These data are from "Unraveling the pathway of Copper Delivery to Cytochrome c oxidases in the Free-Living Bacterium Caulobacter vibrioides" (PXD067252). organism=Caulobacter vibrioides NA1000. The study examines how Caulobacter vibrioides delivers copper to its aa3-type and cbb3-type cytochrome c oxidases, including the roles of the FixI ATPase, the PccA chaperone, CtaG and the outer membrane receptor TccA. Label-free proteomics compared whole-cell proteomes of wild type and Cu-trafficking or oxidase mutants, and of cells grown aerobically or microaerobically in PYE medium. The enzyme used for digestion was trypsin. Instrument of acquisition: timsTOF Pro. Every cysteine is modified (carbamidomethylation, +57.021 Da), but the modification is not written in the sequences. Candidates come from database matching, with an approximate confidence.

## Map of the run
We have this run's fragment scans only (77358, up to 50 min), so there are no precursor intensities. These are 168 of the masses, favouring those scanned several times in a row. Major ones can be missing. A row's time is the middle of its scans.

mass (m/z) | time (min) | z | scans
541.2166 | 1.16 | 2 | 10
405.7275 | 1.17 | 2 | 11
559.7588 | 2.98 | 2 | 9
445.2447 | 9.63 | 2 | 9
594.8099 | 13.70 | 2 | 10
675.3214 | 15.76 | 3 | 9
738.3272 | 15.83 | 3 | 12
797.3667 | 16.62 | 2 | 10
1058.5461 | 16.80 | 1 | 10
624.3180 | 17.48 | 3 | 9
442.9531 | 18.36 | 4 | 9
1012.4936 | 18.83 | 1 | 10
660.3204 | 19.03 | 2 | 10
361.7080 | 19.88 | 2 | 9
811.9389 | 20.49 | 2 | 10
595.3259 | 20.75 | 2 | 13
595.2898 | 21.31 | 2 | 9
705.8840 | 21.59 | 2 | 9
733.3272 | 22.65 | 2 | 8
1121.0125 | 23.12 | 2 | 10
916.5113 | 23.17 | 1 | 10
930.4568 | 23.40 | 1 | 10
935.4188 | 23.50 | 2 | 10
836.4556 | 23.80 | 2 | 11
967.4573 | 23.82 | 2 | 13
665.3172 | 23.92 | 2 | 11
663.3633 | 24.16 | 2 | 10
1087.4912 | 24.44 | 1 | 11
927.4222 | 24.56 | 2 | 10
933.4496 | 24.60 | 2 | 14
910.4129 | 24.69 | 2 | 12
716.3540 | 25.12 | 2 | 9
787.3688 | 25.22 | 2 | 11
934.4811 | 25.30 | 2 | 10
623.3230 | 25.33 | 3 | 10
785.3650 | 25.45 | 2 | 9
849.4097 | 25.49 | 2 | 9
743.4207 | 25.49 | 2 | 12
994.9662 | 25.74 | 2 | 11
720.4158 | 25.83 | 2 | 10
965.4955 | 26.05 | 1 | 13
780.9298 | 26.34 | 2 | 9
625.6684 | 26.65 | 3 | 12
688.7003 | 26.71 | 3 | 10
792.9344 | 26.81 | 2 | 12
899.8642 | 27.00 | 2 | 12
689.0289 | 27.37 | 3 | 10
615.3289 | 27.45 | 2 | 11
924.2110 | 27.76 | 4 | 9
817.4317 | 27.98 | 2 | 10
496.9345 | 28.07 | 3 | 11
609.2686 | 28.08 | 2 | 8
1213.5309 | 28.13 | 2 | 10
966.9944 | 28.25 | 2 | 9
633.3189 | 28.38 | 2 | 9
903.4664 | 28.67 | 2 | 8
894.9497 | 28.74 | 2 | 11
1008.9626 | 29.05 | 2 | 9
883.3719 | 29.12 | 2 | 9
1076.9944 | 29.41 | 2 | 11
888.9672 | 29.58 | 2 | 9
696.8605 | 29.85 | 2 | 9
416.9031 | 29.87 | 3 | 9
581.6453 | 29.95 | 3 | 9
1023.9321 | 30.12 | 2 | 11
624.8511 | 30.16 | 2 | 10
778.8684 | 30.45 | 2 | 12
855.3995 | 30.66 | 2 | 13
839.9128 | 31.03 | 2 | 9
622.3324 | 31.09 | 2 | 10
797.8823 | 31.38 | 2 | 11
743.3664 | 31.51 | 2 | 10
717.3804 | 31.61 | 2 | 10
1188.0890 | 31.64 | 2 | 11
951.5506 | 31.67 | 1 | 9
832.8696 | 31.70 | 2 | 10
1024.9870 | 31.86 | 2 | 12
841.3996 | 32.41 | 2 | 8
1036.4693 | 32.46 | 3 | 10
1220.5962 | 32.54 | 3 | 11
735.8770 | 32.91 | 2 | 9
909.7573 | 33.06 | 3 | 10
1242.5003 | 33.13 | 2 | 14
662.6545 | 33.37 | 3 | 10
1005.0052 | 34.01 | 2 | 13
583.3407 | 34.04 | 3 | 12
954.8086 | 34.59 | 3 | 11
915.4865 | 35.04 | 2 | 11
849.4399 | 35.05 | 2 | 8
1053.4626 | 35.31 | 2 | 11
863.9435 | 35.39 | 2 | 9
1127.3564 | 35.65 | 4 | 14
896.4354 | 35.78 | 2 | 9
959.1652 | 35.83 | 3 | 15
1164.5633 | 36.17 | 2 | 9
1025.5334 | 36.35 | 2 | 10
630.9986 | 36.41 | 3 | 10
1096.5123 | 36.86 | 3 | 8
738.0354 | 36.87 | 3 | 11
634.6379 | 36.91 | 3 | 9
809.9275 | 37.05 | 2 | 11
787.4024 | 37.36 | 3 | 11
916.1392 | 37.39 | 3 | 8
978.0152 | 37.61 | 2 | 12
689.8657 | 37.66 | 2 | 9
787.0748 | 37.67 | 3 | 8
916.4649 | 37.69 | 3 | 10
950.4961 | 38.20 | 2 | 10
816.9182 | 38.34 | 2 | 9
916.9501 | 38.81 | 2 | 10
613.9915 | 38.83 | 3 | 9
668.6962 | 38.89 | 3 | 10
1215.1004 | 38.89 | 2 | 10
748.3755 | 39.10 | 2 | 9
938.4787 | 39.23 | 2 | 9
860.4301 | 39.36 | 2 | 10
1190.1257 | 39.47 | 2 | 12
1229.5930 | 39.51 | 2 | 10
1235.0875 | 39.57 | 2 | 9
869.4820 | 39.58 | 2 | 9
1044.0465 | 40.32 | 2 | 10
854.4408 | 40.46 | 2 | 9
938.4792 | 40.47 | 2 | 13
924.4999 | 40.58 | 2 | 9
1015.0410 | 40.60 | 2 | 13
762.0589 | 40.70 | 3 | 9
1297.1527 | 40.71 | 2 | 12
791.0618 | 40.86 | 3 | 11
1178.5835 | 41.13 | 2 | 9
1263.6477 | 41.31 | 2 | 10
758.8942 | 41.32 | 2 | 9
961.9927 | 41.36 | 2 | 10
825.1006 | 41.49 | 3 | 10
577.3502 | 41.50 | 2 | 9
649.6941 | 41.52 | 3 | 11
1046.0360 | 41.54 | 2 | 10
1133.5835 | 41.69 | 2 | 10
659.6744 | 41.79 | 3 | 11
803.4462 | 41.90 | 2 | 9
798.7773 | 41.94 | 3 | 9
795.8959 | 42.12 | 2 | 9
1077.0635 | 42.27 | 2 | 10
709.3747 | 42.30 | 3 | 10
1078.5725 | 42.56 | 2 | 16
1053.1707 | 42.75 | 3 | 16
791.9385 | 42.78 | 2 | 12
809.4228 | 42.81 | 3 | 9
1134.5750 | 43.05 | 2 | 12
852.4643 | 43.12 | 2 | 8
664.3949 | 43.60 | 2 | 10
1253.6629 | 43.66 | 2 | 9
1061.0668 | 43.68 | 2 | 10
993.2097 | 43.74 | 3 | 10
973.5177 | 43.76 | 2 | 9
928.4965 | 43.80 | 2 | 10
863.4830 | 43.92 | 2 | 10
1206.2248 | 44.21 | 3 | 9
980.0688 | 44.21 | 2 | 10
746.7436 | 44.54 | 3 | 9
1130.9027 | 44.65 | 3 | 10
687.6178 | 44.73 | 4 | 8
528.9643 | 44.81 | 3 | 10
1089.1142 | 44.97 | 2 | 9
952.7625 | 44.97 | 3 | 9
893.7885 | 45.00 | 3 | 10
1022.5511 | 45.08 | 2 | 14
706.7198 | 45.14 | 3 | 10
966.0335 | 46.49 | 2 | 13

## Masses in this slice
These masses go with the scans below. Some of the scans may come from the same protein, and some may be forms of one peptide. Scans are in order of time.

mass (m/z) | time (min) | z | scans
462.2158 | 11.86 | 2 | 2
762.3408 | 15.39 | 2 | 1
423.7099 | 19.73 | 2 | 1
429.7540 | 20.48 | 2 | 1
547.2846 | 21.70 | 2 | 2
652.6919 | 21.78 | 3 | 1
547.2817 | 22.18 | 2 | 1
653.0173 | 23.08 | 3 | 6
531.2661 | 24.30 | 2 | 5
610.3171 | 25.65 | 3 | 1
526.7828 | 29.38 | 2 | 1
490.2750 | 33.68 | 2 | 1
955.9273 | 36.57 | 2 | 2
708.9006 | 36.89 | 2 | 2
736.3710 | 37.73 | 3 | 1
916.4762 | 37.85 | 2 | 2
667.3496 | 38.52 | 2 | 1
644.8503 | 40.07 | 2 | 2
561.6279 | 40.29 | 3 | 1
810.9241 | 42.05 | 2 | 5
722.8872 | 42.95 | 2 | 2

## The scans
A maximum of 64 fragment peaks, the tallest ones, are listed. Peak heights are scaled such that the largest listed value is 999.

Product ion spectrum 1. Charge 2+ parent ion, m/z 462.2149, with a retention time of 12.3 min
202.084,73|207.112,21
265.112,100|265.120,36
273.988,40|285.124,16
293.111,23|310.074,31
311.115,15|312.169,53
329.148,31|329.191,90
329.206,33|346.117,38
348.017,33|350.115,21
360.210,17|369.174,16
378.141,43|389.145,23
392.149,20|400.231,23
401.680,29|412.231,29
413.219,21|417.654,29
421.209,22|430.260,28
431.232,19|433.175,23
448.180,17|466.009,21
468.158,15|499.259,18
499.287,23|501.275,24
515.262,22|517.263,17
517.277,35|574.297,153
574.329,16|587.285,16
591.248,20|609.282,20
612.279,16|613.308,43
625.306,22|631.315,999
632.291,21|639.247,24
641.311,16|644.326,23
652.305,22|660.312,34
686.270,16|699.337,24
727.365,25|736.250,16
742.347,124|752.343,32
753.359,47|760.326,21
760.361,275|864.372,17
Leading candidate: YEGGSTPGR
How sure: 99%
Protein: DeoR-family transcriptional regulator (CCNA_01151, A0A0H3C5Q6)
Matched peaks: y(7) 631.315 | y(8) 760.361 | y(6) 574.297 | y(8)-H2O 742.347 | y(3) 329.191 | int GGS 202.084 | y(3)-NH3 312.169 | y(7)-H2O 613.308 | a(2) 265.120 | y(5) 517.277 | y(4)-H2O 412.231 | b(2) 293.111 | b(4)-H2O 389.145 | y(4)-NH3++ 207.112 | y(4)-NH3 413.219 | y(5)-H2O 499.259

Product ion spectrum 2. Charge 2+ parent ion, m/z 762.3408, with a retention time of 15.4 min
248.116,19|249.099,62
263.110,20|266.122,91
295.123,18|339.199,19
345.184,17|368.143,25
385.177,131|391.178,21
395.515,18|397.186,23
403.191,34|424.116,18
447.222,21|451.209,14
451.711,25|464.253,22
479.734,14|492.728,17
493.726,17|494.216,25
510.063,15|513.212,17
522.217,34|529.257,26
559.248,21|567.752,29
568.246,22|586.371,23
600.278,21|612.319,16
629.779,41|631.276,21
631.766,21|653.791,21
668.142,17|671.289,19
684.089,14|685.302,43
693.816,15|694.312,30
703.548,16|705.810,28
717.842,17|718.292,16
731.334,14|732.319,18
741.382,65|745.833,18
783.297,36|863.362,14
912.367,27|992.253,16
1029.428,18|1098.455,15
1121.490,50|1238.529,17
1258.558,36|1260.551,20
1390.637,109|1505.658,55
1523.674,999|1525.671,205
Leading candidate: HQHPLQCTMEKD
How sure: 99%
Protein: ATP-dependent Clp protease adapter protein ClpS (clpS, Q9A5I0)
Matched peaks: precursor 1523.674 | b(3)-H2O 385.177 | b(11) 1390.637 | b(2) 266.122 | b(6) 741.382 | b(2)-NH3 249.099 | y(9) 1121.490 | y(11)-NH3++ 685.302 | y(10)++ 629.779 | y(10) 1258.558 | y(6) 783.297 | b(3) 403.191 | y(4) 522.217 | int PLQCT 600.278 | y(3) 391.178 | b(10)++ 631.766 | int PLQ 339.199 | b(2)-H2O 248.116 | b(8)-H2O++ 492.728 | y(11)++ 693.816 | b(7)++ 451.209

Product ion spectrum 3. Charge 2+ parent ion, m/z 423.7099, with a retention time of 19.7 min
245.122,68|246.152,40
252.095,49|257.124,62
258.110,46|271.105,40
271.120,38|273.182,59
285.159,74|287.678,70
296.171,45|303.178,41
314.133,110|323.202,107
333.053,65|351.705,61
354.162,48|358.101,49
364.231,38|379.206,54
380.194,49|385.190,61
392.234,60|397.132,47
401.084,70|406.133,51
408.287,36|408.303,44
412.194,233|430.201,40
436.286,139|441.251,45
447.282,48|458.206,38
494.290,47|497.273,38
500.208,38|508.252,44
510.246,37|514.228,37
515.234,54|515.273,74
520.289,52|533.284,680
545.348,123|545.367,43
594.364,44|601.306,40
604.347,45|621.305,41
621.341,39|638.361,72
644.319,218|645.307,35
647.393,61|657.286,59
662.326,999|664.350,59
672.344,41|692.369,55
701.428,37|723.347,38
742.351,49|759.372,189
Leading candidate: SPEWTAR
How sure: 99%
Protein: Cation/multidrug efflux pump, AcrB family (acrB3, A0A0H3C7I8)
Matched peaks: y(5) 662.326 | y(4) 533.284 | y(5)-H2O 644.319 | y(6) 759.372 | b(3) 314.133 | y(4)-H2O 515.273 | y(6)++ 380.194 | y(6)-NH3 742.351 | y(2) 246.152 | b(4) 500.208 | int PEWT 514.228 | y(5)-NH3 645.307

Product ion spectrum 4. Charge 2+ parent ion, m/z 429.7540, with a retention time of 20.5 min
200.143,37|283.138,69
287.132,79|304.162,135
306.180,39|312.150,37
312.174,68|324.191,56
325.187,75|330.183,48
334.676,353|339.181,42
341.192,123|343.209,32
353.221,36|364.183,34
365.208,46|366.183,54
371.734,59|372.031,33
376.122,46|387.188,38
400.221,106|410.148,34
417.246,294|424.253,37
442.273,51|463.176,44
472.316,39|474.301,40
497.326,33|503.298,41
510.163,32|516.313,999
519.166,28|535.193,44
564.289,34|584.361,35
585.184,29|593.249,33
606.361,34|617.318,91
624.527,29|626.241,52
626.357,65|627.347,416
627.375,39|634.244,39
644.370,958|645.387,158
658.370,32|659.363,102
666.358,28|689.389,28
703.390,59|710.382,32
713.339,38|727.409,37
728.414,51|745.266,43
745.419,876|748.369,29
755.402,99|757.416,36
Leading candidate: ITQVIER
How sure: 99%
Protein: Cation/multidrug efflux pump, AcrB family (acrB3, A0A0H3C7I8)
Matched peaks: y(4) 516.313 | y(5) 644.370 | y(6) 745.419 | y(5)-NH3 627.347 | y(3) 417.246 | y(2) 304.162 | y(3)-NH3 400.221 | y(2)-NH3 287.132 | b(3)-H2O 325.187 | y(5)-H2O 626.357 | b(4) 442.273 | b(4)-H2O 424.253 | y(6)-H2O 727.409

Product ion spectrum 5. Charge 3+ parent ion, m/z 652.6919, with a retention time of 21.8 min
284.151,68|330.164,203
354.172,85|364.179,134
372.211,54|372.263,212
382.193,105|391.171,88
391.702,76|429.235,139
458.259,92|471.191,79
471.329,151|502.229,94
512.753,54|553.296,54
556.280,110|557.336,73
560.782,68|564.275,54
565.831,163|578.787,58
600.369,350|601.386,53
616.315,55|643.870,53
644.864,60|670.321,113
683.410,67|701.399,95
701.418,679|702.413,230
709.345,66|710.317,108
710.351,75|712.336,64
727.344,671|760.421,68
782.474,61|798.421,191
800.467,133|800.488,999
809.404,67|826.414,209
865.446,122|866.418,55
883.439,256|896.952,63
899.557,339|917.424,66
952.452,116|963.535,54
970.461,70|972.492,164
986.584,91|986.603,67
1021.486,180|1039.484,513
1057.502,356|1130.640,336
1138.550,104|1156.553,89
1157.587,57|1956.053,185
Leading candidate: KQGGQGNGVGSSVVTEVKPK
How sure: 99%
Protein: ATP-dependent Clp protease adapter protein ClpS (clpS, Q9A5I0)
Matched peaks: y(7) 800.488 | y(6) 701.418 | b(8) 727.344 | b(12)-H2O 1039.484 | b(12) 1057.502 | y(5) 600.369 | y(8) 899.557 | y(11) 1130.640 | b(10) 883.439 | y(3) 372.263 | b(9) 826.414 | int VTE 330.164 | a(9) 798.421 | precursor 1956.053 | y(11)++ 565.831 | y(4) 471.329 | int VVTE 429.235 | b(8)++ 364.179 | b(11)-H2O 952.452 | b(7) 670.321 | b(6) 556.280 | b(8)-NH3 710.317 | b(13)-H2O 1138.550 | int TEVK 458.259 | y(9) 986.584 | b(13) 1156.553 | b(4)-NH3 354.172 | b(11) 970.461 | y(6)-H2O 683.410 | b(8)-H2O 709.345 | b(19)-NH3++ 896.952 | y(7)-H2O 782.474 | b(13)++ 578.787 | b(10)-NH3 866.418 | y(13)++ 643.870

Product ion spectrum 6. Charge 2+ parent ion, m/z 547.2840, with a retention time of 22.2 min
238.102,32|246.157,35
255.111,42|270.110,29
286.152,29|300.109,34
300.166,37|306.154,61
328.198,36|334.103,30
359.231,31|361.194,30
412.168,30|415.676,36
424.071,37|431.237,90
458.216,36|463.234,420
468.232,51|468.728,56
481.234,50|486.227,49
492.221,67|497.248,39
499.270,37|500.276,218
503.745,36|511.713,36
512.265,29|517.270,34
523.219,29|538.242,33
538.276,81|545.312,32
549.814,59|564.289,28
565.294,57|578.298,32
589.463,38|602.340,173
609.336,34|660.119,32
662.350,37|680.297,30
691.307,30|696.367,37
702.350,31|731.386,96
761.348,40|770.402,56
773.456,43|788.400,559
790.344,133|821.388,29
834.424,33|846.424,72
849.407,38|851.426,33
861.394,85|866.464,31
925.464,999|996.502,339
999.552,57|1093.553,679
Leading candidate: PAHGEGWLAR
How sure: 99%
Protein: Cation/multidrug efflux pump, AcrB family (acrB3, A0A0H3C7I8)
Matched peaks: y(8) 925.464 | precursor 1093.553 | y(7) 788.400 | y(8)++ 463.234 | y(9) 996.502 | y(5) 602.340 | y(6) 731.386 | precursor-H2O++ 538.276 | b(5) 492.221 | b(3) 306.154 | y(7)-H2O 770.402 | y(2) 246.157 | y(4) 545.312

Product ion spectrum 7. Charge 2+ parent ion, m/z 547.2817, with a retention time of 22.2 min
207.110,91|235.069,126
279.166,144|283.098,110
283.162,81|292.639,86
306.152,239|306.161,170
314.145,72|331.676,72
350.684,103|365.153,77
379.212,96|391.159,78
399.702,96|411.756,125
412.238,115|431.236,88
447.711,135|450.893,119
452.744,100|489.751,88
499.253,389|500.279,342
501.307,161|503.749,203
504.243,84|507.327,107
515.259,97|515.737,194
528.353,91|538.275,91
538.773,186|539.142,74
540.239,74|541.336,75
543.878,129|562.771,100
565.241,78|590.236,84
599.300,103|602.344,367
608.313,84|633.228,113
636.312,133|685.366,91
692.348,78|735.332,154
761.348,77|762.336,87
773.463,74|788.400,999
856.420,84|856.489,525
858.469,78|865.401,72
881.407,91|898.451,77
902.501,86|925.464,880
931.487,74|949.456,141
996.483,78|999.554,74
Same precursor as scan 6 and at about the same time. The peaks in common include that scan's b(3), y(5), y(7), y(8) and y(9).
Leading candidate: PAHGEGWLAR
How sure: 98%
Protein: Cation/multidrug efflux pump, AcrB family (acrB3, A0A0H3C7I8)
Matched peaks: y(7) 788.400 | y(8) 925.464 | y(5) 602.344 | b(3) 306.152 | precursor-NH3++ 538.773 | b(7) 735.332 | precursor-H2O++ 538.275 | y(9)-H2O++ 489.751 | y(9) 996.483

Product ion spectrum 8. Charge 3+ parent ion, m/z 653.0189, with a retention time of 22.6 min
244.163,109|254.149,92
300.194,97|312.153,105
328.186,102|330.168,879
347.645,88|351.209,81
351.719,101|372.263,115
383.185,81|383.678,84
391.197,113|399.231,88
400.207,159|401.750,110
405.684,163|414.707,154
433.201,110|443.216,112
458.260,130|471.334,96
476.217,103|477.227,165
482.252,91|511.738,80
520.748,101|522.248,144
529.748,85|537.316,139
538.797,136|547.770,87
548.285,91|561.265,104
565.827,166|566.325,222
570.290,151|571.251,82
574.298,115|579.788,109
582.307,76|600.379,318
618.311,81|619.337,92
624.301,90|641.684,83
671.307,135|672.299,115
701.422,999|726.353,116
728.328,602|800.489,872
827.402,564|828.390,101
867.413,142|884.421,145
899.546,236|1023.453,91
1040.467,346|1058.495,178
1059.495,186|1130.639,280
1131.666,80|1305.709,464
Against scan 5, this peptide measures about 0.98 Da heavier. The peaks in common include that scan's y(3), y(4), y(5), y(6), y(7), y(8), y(11) and y(11)++. Shifted by that mass: that scan's b(7) to 671.307, b(8) to 728.328, b(9) to 827.402, b(10) to 884.421, b(12) to 1058.495.
Leading candidate: KQGGQGN[+0.9840]GVGSSVVTEVKPK
How sure: 80%
Lower-ranked matches: KQ[+0.9840]GGQGNGVGSSVVTEVKPK, probability 10%; KQGGQ[+0.9840]GNGVGSSVVTEVKPK, probability 10%
Protein: ATP-dependent Clp protease adapter protein ClpS (clpS, Q9A5I0)
Matched peaks (top candidate): y(6) 701.422 | int VTE 330.168 | y(7) 800.489 | b(8) 728.328 | b(9) 827.402 | b(12)-H2O 1040.467 | y(5) 600.379 | y(11) 1130.639 | y(8) 899.546 | y(11)++ M+1 566.325 | b(12) M+1 1059.495 | b(12) 1058.495 | y(11)++ 565.827 | b(11)-H2O++ 477.227 | b(9)-NH3++ 405.684 | b(10) 884.421 | y(10)++ 537.316 | b(7) 671.307 | int TEVK 458.260 | y(3) 372.263 | y(2) 244.163 | b(12)-H2O++ 520.748 | int VVT 300.194 | y(4) 471.334 | b(12)++ 529.748 | y(6)++ 351.209

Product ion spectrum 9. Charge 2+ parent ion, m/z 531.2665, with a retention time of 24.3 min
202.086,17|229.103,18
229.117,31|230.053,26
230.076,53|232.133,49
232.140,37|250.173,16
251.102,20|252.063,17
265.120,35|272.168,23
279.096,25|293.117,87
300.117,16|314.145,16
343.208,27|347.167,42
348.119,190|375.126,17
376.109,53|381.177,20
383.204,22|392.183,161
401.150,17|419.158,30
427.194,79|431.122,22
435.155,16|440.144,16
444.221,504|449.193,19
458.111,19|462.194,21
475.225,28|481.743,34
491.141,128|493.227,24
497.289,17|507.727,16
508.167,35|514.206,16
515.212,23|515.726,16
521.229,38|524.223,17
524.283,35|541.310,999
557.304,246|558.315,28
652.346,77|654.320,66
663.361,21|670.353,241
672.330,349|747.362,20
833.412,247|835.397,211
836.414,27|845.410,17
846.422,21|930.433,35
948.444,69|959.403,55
Leading candidate: LDYEPTAPR
How sure: 99%
Protein: Cation/multidrug efflux pump, AcrB family (acrB3, A0A0H3C7I8)
Matched peaks: y(5) 541.310 | y(7) 833.412 | y(6) 670.353 | b(3) 392.183 | y(6)-H2O 652.346 | y(8) 948.444 | b(4) 521.229 | y(5)-NH3 524.283 | y(8)-H2O 930.433 | b(2) 229.117 | y(3) 343.208 | int DY 279.096 | a(4) 493.227 | y(2) 272.168 | int DY-CO 251.102

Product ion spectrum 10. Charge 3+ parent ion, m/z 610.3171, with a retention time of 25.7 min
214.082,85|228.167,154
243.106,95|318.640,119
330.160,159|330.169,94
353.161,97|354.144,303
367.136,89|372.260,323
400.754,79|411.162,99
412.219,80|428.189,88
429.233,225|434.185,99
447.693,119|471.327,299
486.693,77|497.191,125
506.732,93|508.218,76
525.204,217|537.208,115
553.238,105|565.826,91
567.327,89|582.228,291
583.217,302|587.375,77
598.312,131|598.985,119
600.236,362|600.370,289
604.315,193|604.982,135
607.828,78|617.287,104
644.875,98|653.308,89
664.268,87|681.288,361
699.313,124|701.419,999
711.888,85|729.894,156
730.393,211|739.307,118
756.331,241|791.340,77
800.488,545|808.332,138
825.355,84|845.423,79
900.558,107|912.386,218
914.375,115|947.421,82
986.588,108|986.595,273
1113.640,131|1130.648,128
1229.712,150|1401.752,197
Relative to scan 5, this peptide measures about 127.12 Da lighter. Shared peaks include that scan's y(3), y(4), y(5), y(6), y(7), y(9), y(11) and y(11)++. Moved by the same mass: scan 5's b(10) to 756.331 (b(9) here).
Leading candidate: QGGQGN[+0.9840]GVGSSVVTEVKPK
How sure: 90%
Protein: ATP-dependent Clp protease adapter protein ClpS (clpS, Q9A5I0)
Matched peaks: y(6) 701.419 | y(7) 800.488 | b(7) 600.236 | b(8)-H2O 681.288 | y(3) 372.260 | b(4)-NH3 354.144 | b(7)-NH3 583.217 | y(4) 471.327 | b(7)-H2O 582.228 | y(5) 600.370 | b(9) 756.331 | int VVTE 429.233 | b(11)-H2O 912.386 | b(6)-H2O 525.204 | y(15)++ M+1 730.393 | y(14) 1401.752 | precursor-H2O+++ 604.315 | y(15)++ 729.894 | y(12) 1229.712 | y(11) 1130.648 | b(8) 699.313 | b(9)-NH3 739.307 | y(9) 986.588 | b(5)-NH3 411.162 | b(4)-H2O 353.161 | b(3) 243.106 | int VTE 330.169 | y(11)++ 565.826 | b(5) 428.189 | b(10)-H2O 825.355 | y(7)++ 400.754

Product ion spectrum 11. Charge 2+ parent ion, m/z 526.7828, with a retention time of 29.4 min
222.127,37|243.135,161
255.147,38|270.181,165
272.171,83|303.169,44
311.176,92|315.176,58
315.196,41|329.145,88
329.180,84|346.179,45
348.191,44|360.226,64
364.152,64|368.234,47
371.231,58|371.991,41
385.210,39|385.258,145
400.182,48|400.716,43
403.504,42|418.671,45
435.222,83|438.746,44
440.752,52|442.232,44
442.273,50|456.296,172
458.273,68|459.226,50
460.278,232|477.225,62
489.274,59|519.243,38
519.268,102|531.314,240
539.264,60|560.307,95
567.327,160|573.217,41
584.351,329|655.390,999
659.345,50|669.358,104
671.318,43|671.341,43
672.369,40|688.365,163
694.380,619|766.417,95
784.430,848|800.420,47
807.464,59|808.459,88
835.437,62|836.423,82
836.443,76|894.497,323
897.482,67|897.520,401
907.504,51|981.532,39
Leading candidate: ASSLYALEAK
How sure: 99%
Protein: DeoR-family transcriptional regulator (CCNA_01151, A0A0H3C5Q6)
Matched peaks: y(6) 694.380 | y(8) 894.497 | y(5) 531.314 | y(4) 460.278 | b(7)-H2O 688.365 | y(3)-H2O 329.180 | y(7) 807.464 | y(8)-H2O++ 438.746 | int LYA 348.191 | int ALEA 385.210 | y(9) 981.532
Probable second peptide in the scan: GVIEAQALPR (2+), giving b(3) 270.181 | y(2) 272.171 | y(3) 385.258 | y(4) 456.296 | y(5) 584.351 | y(6) 655.390 | b(7) 669.358 | y(7) 784.430 | y(8) 897.520

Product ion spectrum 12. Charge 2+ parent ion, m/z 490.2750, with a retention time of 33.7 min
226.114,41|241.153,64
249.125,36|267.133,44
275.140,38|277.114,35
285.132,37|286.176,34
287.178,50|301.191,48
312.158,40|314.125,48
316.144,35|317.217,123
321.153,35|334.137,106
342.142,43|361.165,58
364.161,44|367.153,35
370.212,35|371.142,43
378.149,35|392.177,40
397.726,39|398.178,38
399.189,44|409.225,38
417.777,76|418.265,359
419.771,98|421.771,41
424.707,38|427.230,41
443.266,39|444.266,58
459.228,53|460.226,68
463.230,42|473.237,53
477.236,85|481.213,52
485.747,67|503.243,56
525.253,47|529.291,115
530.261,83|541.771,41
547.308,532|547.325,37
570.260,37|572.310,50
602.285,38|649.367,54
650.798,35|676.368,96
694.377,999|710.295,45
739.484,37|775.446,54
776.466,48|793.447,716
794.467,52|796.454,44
Leading candidate: SVVFETLGK
How sure: 99%
Protein: TolB protein (CCNA_00115, A0A0H3C2S9)
Matched peaks: y(6) 694.377 | y(7) 793.447 | y(5) 547.308 | y(4) 418.265 | y(3) 317.217 | y(6)-H2O 676.368 | int VFET 477.236 | b(3) 286.176

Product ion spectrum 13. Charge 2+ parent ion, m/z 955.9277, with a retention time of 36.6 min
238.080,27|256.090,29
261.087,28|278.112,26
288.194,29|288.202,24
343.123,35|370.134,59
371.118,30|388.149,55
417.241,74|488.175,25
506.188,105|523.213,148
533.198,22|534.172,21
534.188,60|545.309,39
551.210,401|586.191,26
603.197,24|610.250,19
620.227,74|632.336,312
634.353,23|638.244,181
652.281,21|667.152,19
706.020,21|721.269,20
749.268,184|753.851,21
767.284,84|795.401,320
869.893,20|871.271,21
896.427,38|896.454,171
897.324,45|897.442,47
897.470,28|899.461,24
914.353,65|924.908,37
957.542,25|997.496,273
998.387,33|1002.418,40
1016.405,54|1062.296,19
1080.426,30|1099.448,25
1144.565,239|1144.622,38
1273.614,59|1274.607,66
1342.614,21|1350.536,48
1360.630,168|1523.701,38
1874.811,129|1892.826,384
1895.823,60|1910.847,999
Leading candidate: DGTNYSEFTTYSQELR
How sure: 99%
Protein: TonB-dependent receptor (CCNA_03444, A0A0H3CDA5)
Matched peaks: precursor 1910.847 | b(5) 551.210 | y(6) 795.401 | y(5) 632.336 | y(8) 997.496 | y(9) 1144.565 | b(7)-H2O 749.268 | b(6) 638.244 | y(7) 896.454 | y(11) 1360.630 | a(5) 523.213 | b(7) 767.284 | y(3) 417.241 | b(6)-H2O 620.227 | y(10) M+1 1274.607 | b(8) 914.353 | b(5)-NH3 534.188 | b(4)-H2O 370.134 | y(10) 1273.614 | b(4) 388.149 | b(8)-NH3 897.324 | y(4) 545.309 | y(12) 1523.701 | b(9)-NH3 998.387 | b(4)-NH3 371.118 | b(3)-H2O 256.090 | int NY 278.112 | y(2) 288.202 | b(5)-H2O 533.198 | y(12)-NH3++ 753.851 | y(11)-H2O 1342.614 | y(14)++ 869.893 | a(6) 610.250

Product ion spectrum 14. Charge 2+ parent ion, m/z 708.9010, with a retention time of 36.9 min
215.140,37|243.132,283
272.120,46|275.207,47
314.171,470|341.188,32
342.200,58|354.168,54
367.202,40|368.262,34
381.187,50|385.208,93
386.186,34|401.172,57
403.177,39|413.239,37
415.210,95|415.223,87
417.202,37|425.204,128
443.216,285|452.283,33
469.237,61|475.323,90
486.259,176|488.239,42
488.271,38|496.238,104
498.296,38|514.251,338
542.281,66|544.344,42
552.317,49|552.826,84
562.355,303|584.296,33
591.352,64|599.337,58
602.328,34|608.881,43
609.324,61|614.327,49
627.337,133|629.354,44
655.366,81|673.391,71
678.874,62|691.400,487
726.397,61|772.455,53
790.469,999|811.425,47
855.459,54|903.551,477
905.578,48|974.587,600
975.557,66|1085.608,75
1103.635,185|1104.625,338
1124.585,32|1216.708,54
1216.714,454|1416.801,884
Leading candidate: AELEAIVESSLKK
How sure: 99%
Protein: Phosphate import ATP-binding protein PstB (pstB, B8GYG4)
Matched peaks: y(7) 790.469 | precursor 1416.801 | y(9) 974.587 | y(6) 691.400 | y(8) 903.551 | b(3) 314.171 | y(11) 1216.714 | b(5) 514.251 | y(5) 562.355 | b(4) 443.216 | int EL 243.132 | y(10) 1103.635 | a(5) 486.259 | b(6) 627.337 | b(4)-H2O 425.204 | b(5)-H2O 496.238 | y(4) 475.323 | y(10)-H2O 1085.608 | y(12)++ 673.391 | b(6)-H2O 609.324 | b(7) 726.397 | int IVE 342.200 | a(6) 599.337 | b(8) 855.459 | y(7)-H2O 772.455 | y(10)++ 552.317 | y(2) 275.207 | y(5)-H2O 544.344 | int EL-CO 215.140 | int EAIV 413.239 | y(8)++ 452.283 | b(11)-H2O 1124.585

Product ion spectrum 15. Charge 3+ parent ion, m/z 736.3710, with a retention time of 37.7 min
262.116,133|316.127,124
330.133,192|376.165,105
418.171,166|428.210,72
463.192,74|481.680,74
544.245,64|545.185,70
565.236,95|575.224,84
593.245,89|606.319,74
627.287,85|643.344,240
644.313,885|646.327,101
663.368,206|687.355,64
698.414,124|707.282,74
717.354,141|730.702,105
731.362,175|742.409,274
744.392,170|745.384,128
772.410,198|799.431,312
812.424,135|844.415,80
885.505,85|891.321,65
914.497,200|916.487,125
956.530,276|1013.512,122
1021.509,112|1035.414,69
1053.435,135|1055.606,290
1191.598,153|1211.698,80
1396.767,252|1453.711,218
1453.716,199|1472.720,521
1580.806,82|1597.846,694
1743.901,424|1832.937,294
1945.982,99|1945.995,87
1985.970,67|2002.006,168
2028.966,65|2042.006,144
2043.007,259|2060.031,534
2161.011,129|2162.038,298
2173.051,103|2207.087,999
Leading candidate: FGGNSFNSANGVVALKPWGER
How sure: 99%
Protein: Cation/multidrug efflux pump, AcrB family (acrB3, A0A0H3C7I8)
Matched peaks: precursor 2207.087 | y(5) 644.313 | y(15) 1597.846 | y(20) 2060.031 | y(15)++ 799.431 | y(9) 1055.606 | y(8) 956.530 | y(14)++ 742.409 | y(20)-NH3 2043.007 | y(13) 1396.767 | y(12)++ 663.368 | y(6) 772.410 | y(20)-H2O 2042.006 | b(11) 1053.435 | b(3) 262.116 | y(17)++ 916.487 | int GGNS 316.127 | y(20)-H2O++ 1021.509 | b(4) 376.165 | precursor-NH3+++ 730.702 | y(18) 1945.982 | b(6)-NH3 593.245 | y(7) 885.505 | y(5)-NH3 627.287 | y(15)-NH3 1580.806 | y(11) 1211.698 | b(5) 463.192 | b(7)-NH3 707.282 | b(11)-H2O 1035.414 | y(19)-NH3 1985.970
Probable second peptide in the scan: FMNYGITPEELR (2+), giving y(5) 643.344 | y(6) 744.392 | y(8) 914.497 | y(10) 1191.598

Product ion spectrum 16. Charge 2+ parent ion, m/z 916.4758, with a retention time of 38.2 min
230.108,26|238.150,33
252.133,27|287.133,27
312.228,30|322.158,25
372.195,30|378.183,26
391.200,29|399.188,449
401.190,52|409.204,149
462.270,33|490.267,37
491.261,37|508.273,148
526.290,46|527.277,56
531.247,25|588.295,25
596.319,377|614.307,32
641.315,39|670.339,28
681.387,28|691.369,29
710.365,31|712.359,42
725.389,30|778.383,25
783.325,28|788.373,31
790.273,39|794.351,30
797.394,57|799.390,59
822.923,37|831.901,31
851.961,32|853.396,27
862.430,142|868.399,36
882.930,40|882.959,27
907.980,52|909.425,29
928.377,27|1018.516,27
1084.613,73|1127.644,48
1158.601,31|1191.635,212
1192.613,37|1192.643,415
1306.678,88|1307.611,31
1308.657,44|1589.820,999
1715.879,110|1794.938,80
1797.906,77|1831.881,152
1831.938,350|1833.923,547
Leading candidate: ELPSVDPPVVSVSTSYR
How sure: 90%
Protein: Cation/multidrug efflux pump, AcrB family (acrB3, A0A0H3C7I8)
Matched peaks: y(15) 1589.820 | int PSVD 399.188 | y(11)++ 596.319 | precursor 1831.938 | y(11) 1191.635 | b(4)-H2O 409.204 | b(5)-H2O 508.273 | b(13) 1306.678 | y(7) 799.390 | b(5) 526.290 | y(6) 712.359 | b(6) 641.315 | y(9)-H2O++ 490.267 | y(16)++ 851.961

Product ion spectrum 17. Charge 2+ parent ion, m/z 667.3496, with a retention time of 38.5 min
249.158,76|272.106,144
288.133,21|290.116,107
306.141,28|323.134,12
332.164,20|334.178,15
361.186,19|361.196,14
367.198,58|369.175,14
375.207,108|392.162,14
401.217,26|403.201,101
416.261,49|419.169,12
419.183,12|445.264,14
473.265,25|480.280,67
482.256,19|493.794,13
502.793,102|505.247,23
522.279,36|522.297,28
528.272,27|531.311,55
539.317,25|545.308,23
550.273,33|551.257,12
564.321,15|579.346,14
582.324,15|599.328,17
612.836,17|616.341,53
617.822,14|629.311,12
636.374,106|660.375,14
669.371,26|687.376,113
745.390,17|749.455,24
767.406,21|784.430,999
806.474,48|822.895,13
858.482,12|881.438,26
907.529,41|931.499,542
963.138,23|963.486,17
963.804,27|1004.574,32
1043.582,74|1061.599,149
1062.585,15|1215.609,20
Leading candidate: ASMIFPAAELQR
How sure: 99%
Protein: TolB protein (CCNA_00115, A0A0H3C2S9)
Matched peaks: y(7) 784.430 | y(8) 931.499 | b(3)-H2O 272.106 | y(6) 687.376 | a(4) 375.207 | b(3) 290.116 | b(4) 403.201 | y(5) 616.341 | y(3) 416.261 | b(5) 550.273 | y(4)-NH3 528.272 | y(6)-H2O 669.371 | y(4) 545.308 | y(7)-NH3 767.406 | int SMI 332.164 | int PAAE 369.175 | b(6)-H2O 629.311

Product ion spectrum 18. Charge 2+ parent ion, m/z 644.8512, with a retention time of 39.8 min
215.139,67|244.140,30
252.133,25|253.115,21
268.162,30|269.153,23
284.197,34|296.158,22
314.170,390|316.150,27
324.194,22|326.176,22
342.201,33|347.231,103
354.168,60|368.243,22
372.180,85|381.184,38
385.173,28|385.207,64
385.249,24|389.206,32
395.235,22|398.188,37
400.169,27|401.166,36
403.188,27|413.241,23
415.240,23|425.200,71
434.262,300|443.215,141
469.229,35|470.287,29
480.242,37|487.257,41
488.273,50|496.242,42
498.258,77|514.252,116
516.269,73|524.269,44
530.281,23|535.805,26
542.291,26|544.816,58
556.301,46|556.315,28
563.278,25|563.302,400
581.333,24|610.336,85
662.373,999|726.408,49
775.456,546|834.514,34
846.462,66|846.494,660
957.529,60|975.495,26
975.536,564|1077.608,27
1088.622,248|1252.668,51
Compared with scan 14, this peptide measures about 128.10 Da lighter. Shared peaks include scan 14's b(3), b(4), b(5) and b(7). Shifted by that mass: scan 14's y(4) to 347.231 (y(3) here), y(5) to 434.262 (y(4) here), y(6) to 563.302 (y(5) here), y(7) to 662.373 (y(6) here), y(8) to 775.456 (y(7) here).
Leading candidate: AELEAIVESSLK
How sure: 99%
Protein: Phosphate import ATP-binding protein PstB (pstB, B8GYG4)
Matched peaks: y(6) 662.373 | y(8) 846.494 | y(9) 975.536 | y(7) 775.456 | y(5) 563.302 | b(3) 314.170 | y(4) 434.262 | y(10) 1088.622 | b(4) 443.215 | b(5) 514.252 | y(3) 347.231 | int ELE 372.180 | b(4)-H2O 425.200 | int ELE-H2O 354.168 | y(9)-H2O 957.529 | y(10)++ 544.816 | y(9)++ 488.273 | b(7) 726.408 | b(5)-H2O 496.242 | int AIV 284.197 | int IVE 342.201 | int VES 316.150 | y(10)-H2O++ 535.805 | int EAIV 413.241 | y(8)-NH3++ 415.240 | b(3)-H2O 296.158 | int IVE-H2O 324.194

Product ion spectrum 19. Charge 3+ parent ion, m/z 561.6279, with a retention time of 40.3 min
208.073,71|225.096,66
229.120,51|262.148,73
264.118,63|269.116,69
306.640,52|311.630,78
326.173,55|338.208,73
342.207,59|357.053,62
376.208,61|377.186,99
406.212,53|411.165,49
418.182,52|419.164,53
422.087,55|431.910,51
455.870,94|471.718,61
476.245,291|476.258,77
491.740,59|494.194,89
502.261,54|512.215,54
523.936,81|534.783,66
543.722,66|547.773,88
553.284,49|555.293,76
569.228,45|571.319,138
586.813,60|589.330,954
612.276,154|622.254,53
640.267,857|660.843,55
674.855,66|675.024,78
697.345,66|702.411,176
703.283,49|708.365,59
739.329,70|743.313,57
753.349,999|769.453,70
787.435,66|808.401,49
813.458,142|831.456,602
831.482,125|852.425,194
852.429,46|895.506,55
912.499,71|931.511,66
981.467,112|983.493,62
Leading candidate: SHGETGAIVELLTEAR
How sure: 99%
Protein: DNA repair protein RecO (recO, B8GVD0)
Matched peaks: b(8) 753.349 | y(5) 589.330 | b(7) 640.267 | y(7) 831.456 | y(4) 476.245 | b(9) 852.425 | y(6) 702.411 | a(7) 612.276 | y(7)-H2O 813.458 | y(5)-H2O 571.319 | b(10) 981.467 | b(8)++ 377.186 | b(5)-H2O 494.194 | b(11)++ 547.773 | b(7)-H2O++ 311.630 | y(8)-H2O 912.499 | b(2) 225.096 | b(5) 512.215 | b(7)-H2O 622.254 | int VE 229.120 | b(4) 411.165 | b(6) 569.228

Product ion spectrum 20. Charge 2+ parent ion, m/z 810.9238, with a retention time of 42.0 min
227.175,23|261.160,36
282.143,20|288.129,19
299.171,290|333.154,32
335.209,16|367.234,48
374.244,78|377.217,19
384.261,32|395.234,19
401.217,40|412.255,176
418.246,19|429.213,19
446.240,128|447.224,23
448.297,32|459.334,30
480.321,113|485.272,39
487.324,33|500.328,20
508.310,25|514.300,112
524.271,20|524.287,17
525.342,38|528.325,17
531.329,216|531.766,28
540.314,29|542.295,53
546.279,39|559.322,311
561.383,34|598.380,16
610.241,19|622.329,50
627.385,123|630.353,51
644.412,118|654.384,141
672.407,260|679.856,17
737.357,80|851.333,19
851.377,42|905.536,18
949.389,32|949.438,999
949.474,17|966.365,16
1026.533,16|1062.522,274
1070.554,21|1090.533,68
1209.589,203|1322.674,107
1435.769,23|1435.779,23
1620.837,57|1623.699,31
Leading candidate: GQLLFIPDDQATFR
How sure: 99%
Protein: TonB-dependent receptor (CCNA_03444, A0A0H3CDA5)
Matched peaks: y(8) 949.438 | b(5) 559.322 | b(3) 299.171 | y(9) 1062.522 | b(6) 672.407 | a(5) 531.329 | y(10) 1209.589 | b(4) 412.255 | a(6) 644.412 | y(11) 1322.674 | y(6) 737.357 | int LLF 374.244 | precursor 1620.837 | b(5)-NH3 542.295 | y(5) 622.329 | int LF 261.160 | int LLFI 487.324 | a(4) 384.261 | y(9)++ 531.766 | int LL 227.175 | y(12) 1435.769 | b(3)-NH3 282.143

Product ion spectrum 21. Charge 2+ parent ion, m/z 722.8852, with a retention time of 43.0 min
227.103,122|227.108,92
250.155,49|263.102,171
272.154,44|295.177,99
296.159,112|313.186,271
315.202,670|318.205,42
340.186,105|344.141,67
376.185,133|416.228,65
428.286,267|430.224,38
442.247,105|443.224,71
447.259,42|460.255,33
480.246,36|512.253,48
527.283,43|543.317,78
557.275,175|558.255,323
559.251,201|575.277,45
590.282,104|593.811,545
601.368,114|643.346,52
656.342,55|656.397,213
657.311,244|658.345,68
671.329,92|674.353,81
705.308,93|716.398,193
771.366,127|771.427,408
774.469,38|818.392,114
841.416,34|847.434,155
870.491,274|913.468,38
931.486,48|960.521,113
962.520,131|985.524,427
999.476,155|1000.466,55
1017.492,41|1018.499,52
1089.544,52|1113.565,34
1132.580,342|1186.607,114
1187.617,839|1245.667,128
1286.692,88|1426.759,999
Leading candidate: QALFDVDLDIPAK
How sure: 99%
Protein: Phosphate import ATP-binding protein PstB (pstB, B8GYG4)
Matched peaks: y(3) 315.202 | y(9) 985.524 | y(7) 771.427 | y(10) 1132.580 | b(5)-NH3 558.255 | y(8) 870.491 | b(3) 313.186 | y(4) 428.286 | b(6)-NH3 657.311 | y(6) 656.397 | b(5)-H2O 557.275 | int FD 263.102 | b(9)-H2O 999.476 | int LFD 376.185 | y(11) 1245.667 | b(7)-H2O 771.366 | b(3)-NH3 296.159 | b(4)-H2O 442.247 | b(3)-H2O 295.177 | b(6) 674.353 | y(5) 543.317 | b(4)-NH3 443.224 | b(6)-H2O 656.342 | b(9)-NH3 1000.466 | b(9) M+1 1018.499 | b(5) 575.277 | b(9) 1017.492 | b(10)-NH3 1113.565 | b(4) 460.255
Probable second peptide in the scan: SAVPELMDALAAAGK (2+), giving y(7) 601.368 | y(9) 847.434 | y(10) 960.521 | y(12) 1186.607

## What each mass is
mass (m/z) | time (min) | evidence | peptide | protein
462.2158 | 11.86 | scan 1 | YEGGSTPGR | DeoR-family transcriptional regulator (A0A0H3C5Q6)
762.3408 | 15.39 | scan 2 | HQHPLQCTMEKD | clpS
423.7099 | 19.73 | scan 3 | SPEWTAR | acrB3
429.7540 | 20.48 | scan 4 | ITQVIER | acrB3
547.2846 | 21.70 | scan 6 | PAHGEGWLAR | acrB3
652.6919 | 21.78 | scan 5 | KQGGQGNGVGSSVVTEVKPK | clpS
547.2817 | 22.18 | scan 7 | PAHGEGWLAR | acrB3
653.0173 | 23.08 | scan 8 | KQGGQGN[+0.9840]GVGSSVVTEVKPK (site uncertain) | clpS
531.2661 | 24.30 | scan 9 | LDYEPTAPR | acrB3
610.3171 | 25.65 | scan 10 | QGGQGN[+0.9840]GVGSSVVTEVKPK | clpS
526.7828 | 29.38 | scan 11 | ASSLYALEAK | DeoR-family transcriptional regulator (A0A0H3C5Q6)
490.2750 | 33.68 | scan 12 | SVVFETLGK | TolB protein (A0A0H3C2S9)
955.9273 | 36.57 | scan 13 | DGTNYSEFTTYSQELR | TonB-dependent receptor (A0A0H3CDA5)
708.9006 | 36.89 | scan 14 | AELEAIVESSLKK | pstB
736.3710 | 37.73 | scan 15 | FGGNSFNSANGVVALKPWGER | acrB3
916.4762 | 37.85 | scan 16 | ELPSVDPPVVSVSTSYR | acrB3
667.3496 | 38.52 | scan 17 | ASMIFPAAELQR | TolB protein (A0A0H3C2S9)
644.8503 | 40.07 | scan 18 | AELEAIVESSLK | pstB
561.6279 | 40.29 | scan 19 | SHGETGAIVELLTEAR | recO
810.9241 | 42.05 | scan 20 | GQLLFIPDDQATFR | TonB-dependent receptor (A0A0H3CDA5)
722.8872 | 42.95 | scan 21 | QALFDVDLDIPAK | pstB

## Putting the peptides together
- Scans 1 and 11: 2 peptides of DeoR-family transcriptional regulator (CCNA_01151, A0A0H3C5Q6). These scans cover residues 101-110 and 168-176 of its 327 residues.
- Scans 2, 5, 8 and 10: 3 peptides of ATP-dependent Clp protease adapter protein ClpS (clpS, Q9A5I0). These scans cover residues 15-34 and 108-119 of its 119 residues.
- Scans 3, 4, 6, 7, 9, 15 and 16: 6 peptides of Cation/multidrug efflux pump, AcrB family (acrB3, A0A0H3C7I8). These scans cover residues 35-51, 62-68, 492-501, 606-626, 705-713 and 1022-1028 of its 1047 residues.
- Scans 12 and 17: 2 peptides of TolB protein (CCNA_00115, A0A0H3C2S9). These scans cover residues 393-401 and 779-790 of its 1109 residues.
- Scans 13 and 20: 2 peptides of TonB-dependent receptor (CCNA_03444, A0A0H3CDA5). These scans cover residues 237-250 and 355-370 of its 837 residues.
- Scans 14, 18 and 21: 3 peptides of Phosphate import ATP-binding protein PstB (pstB, B8GYG4). These scans cover residues 40-52 and 141-153 of its 274 residues.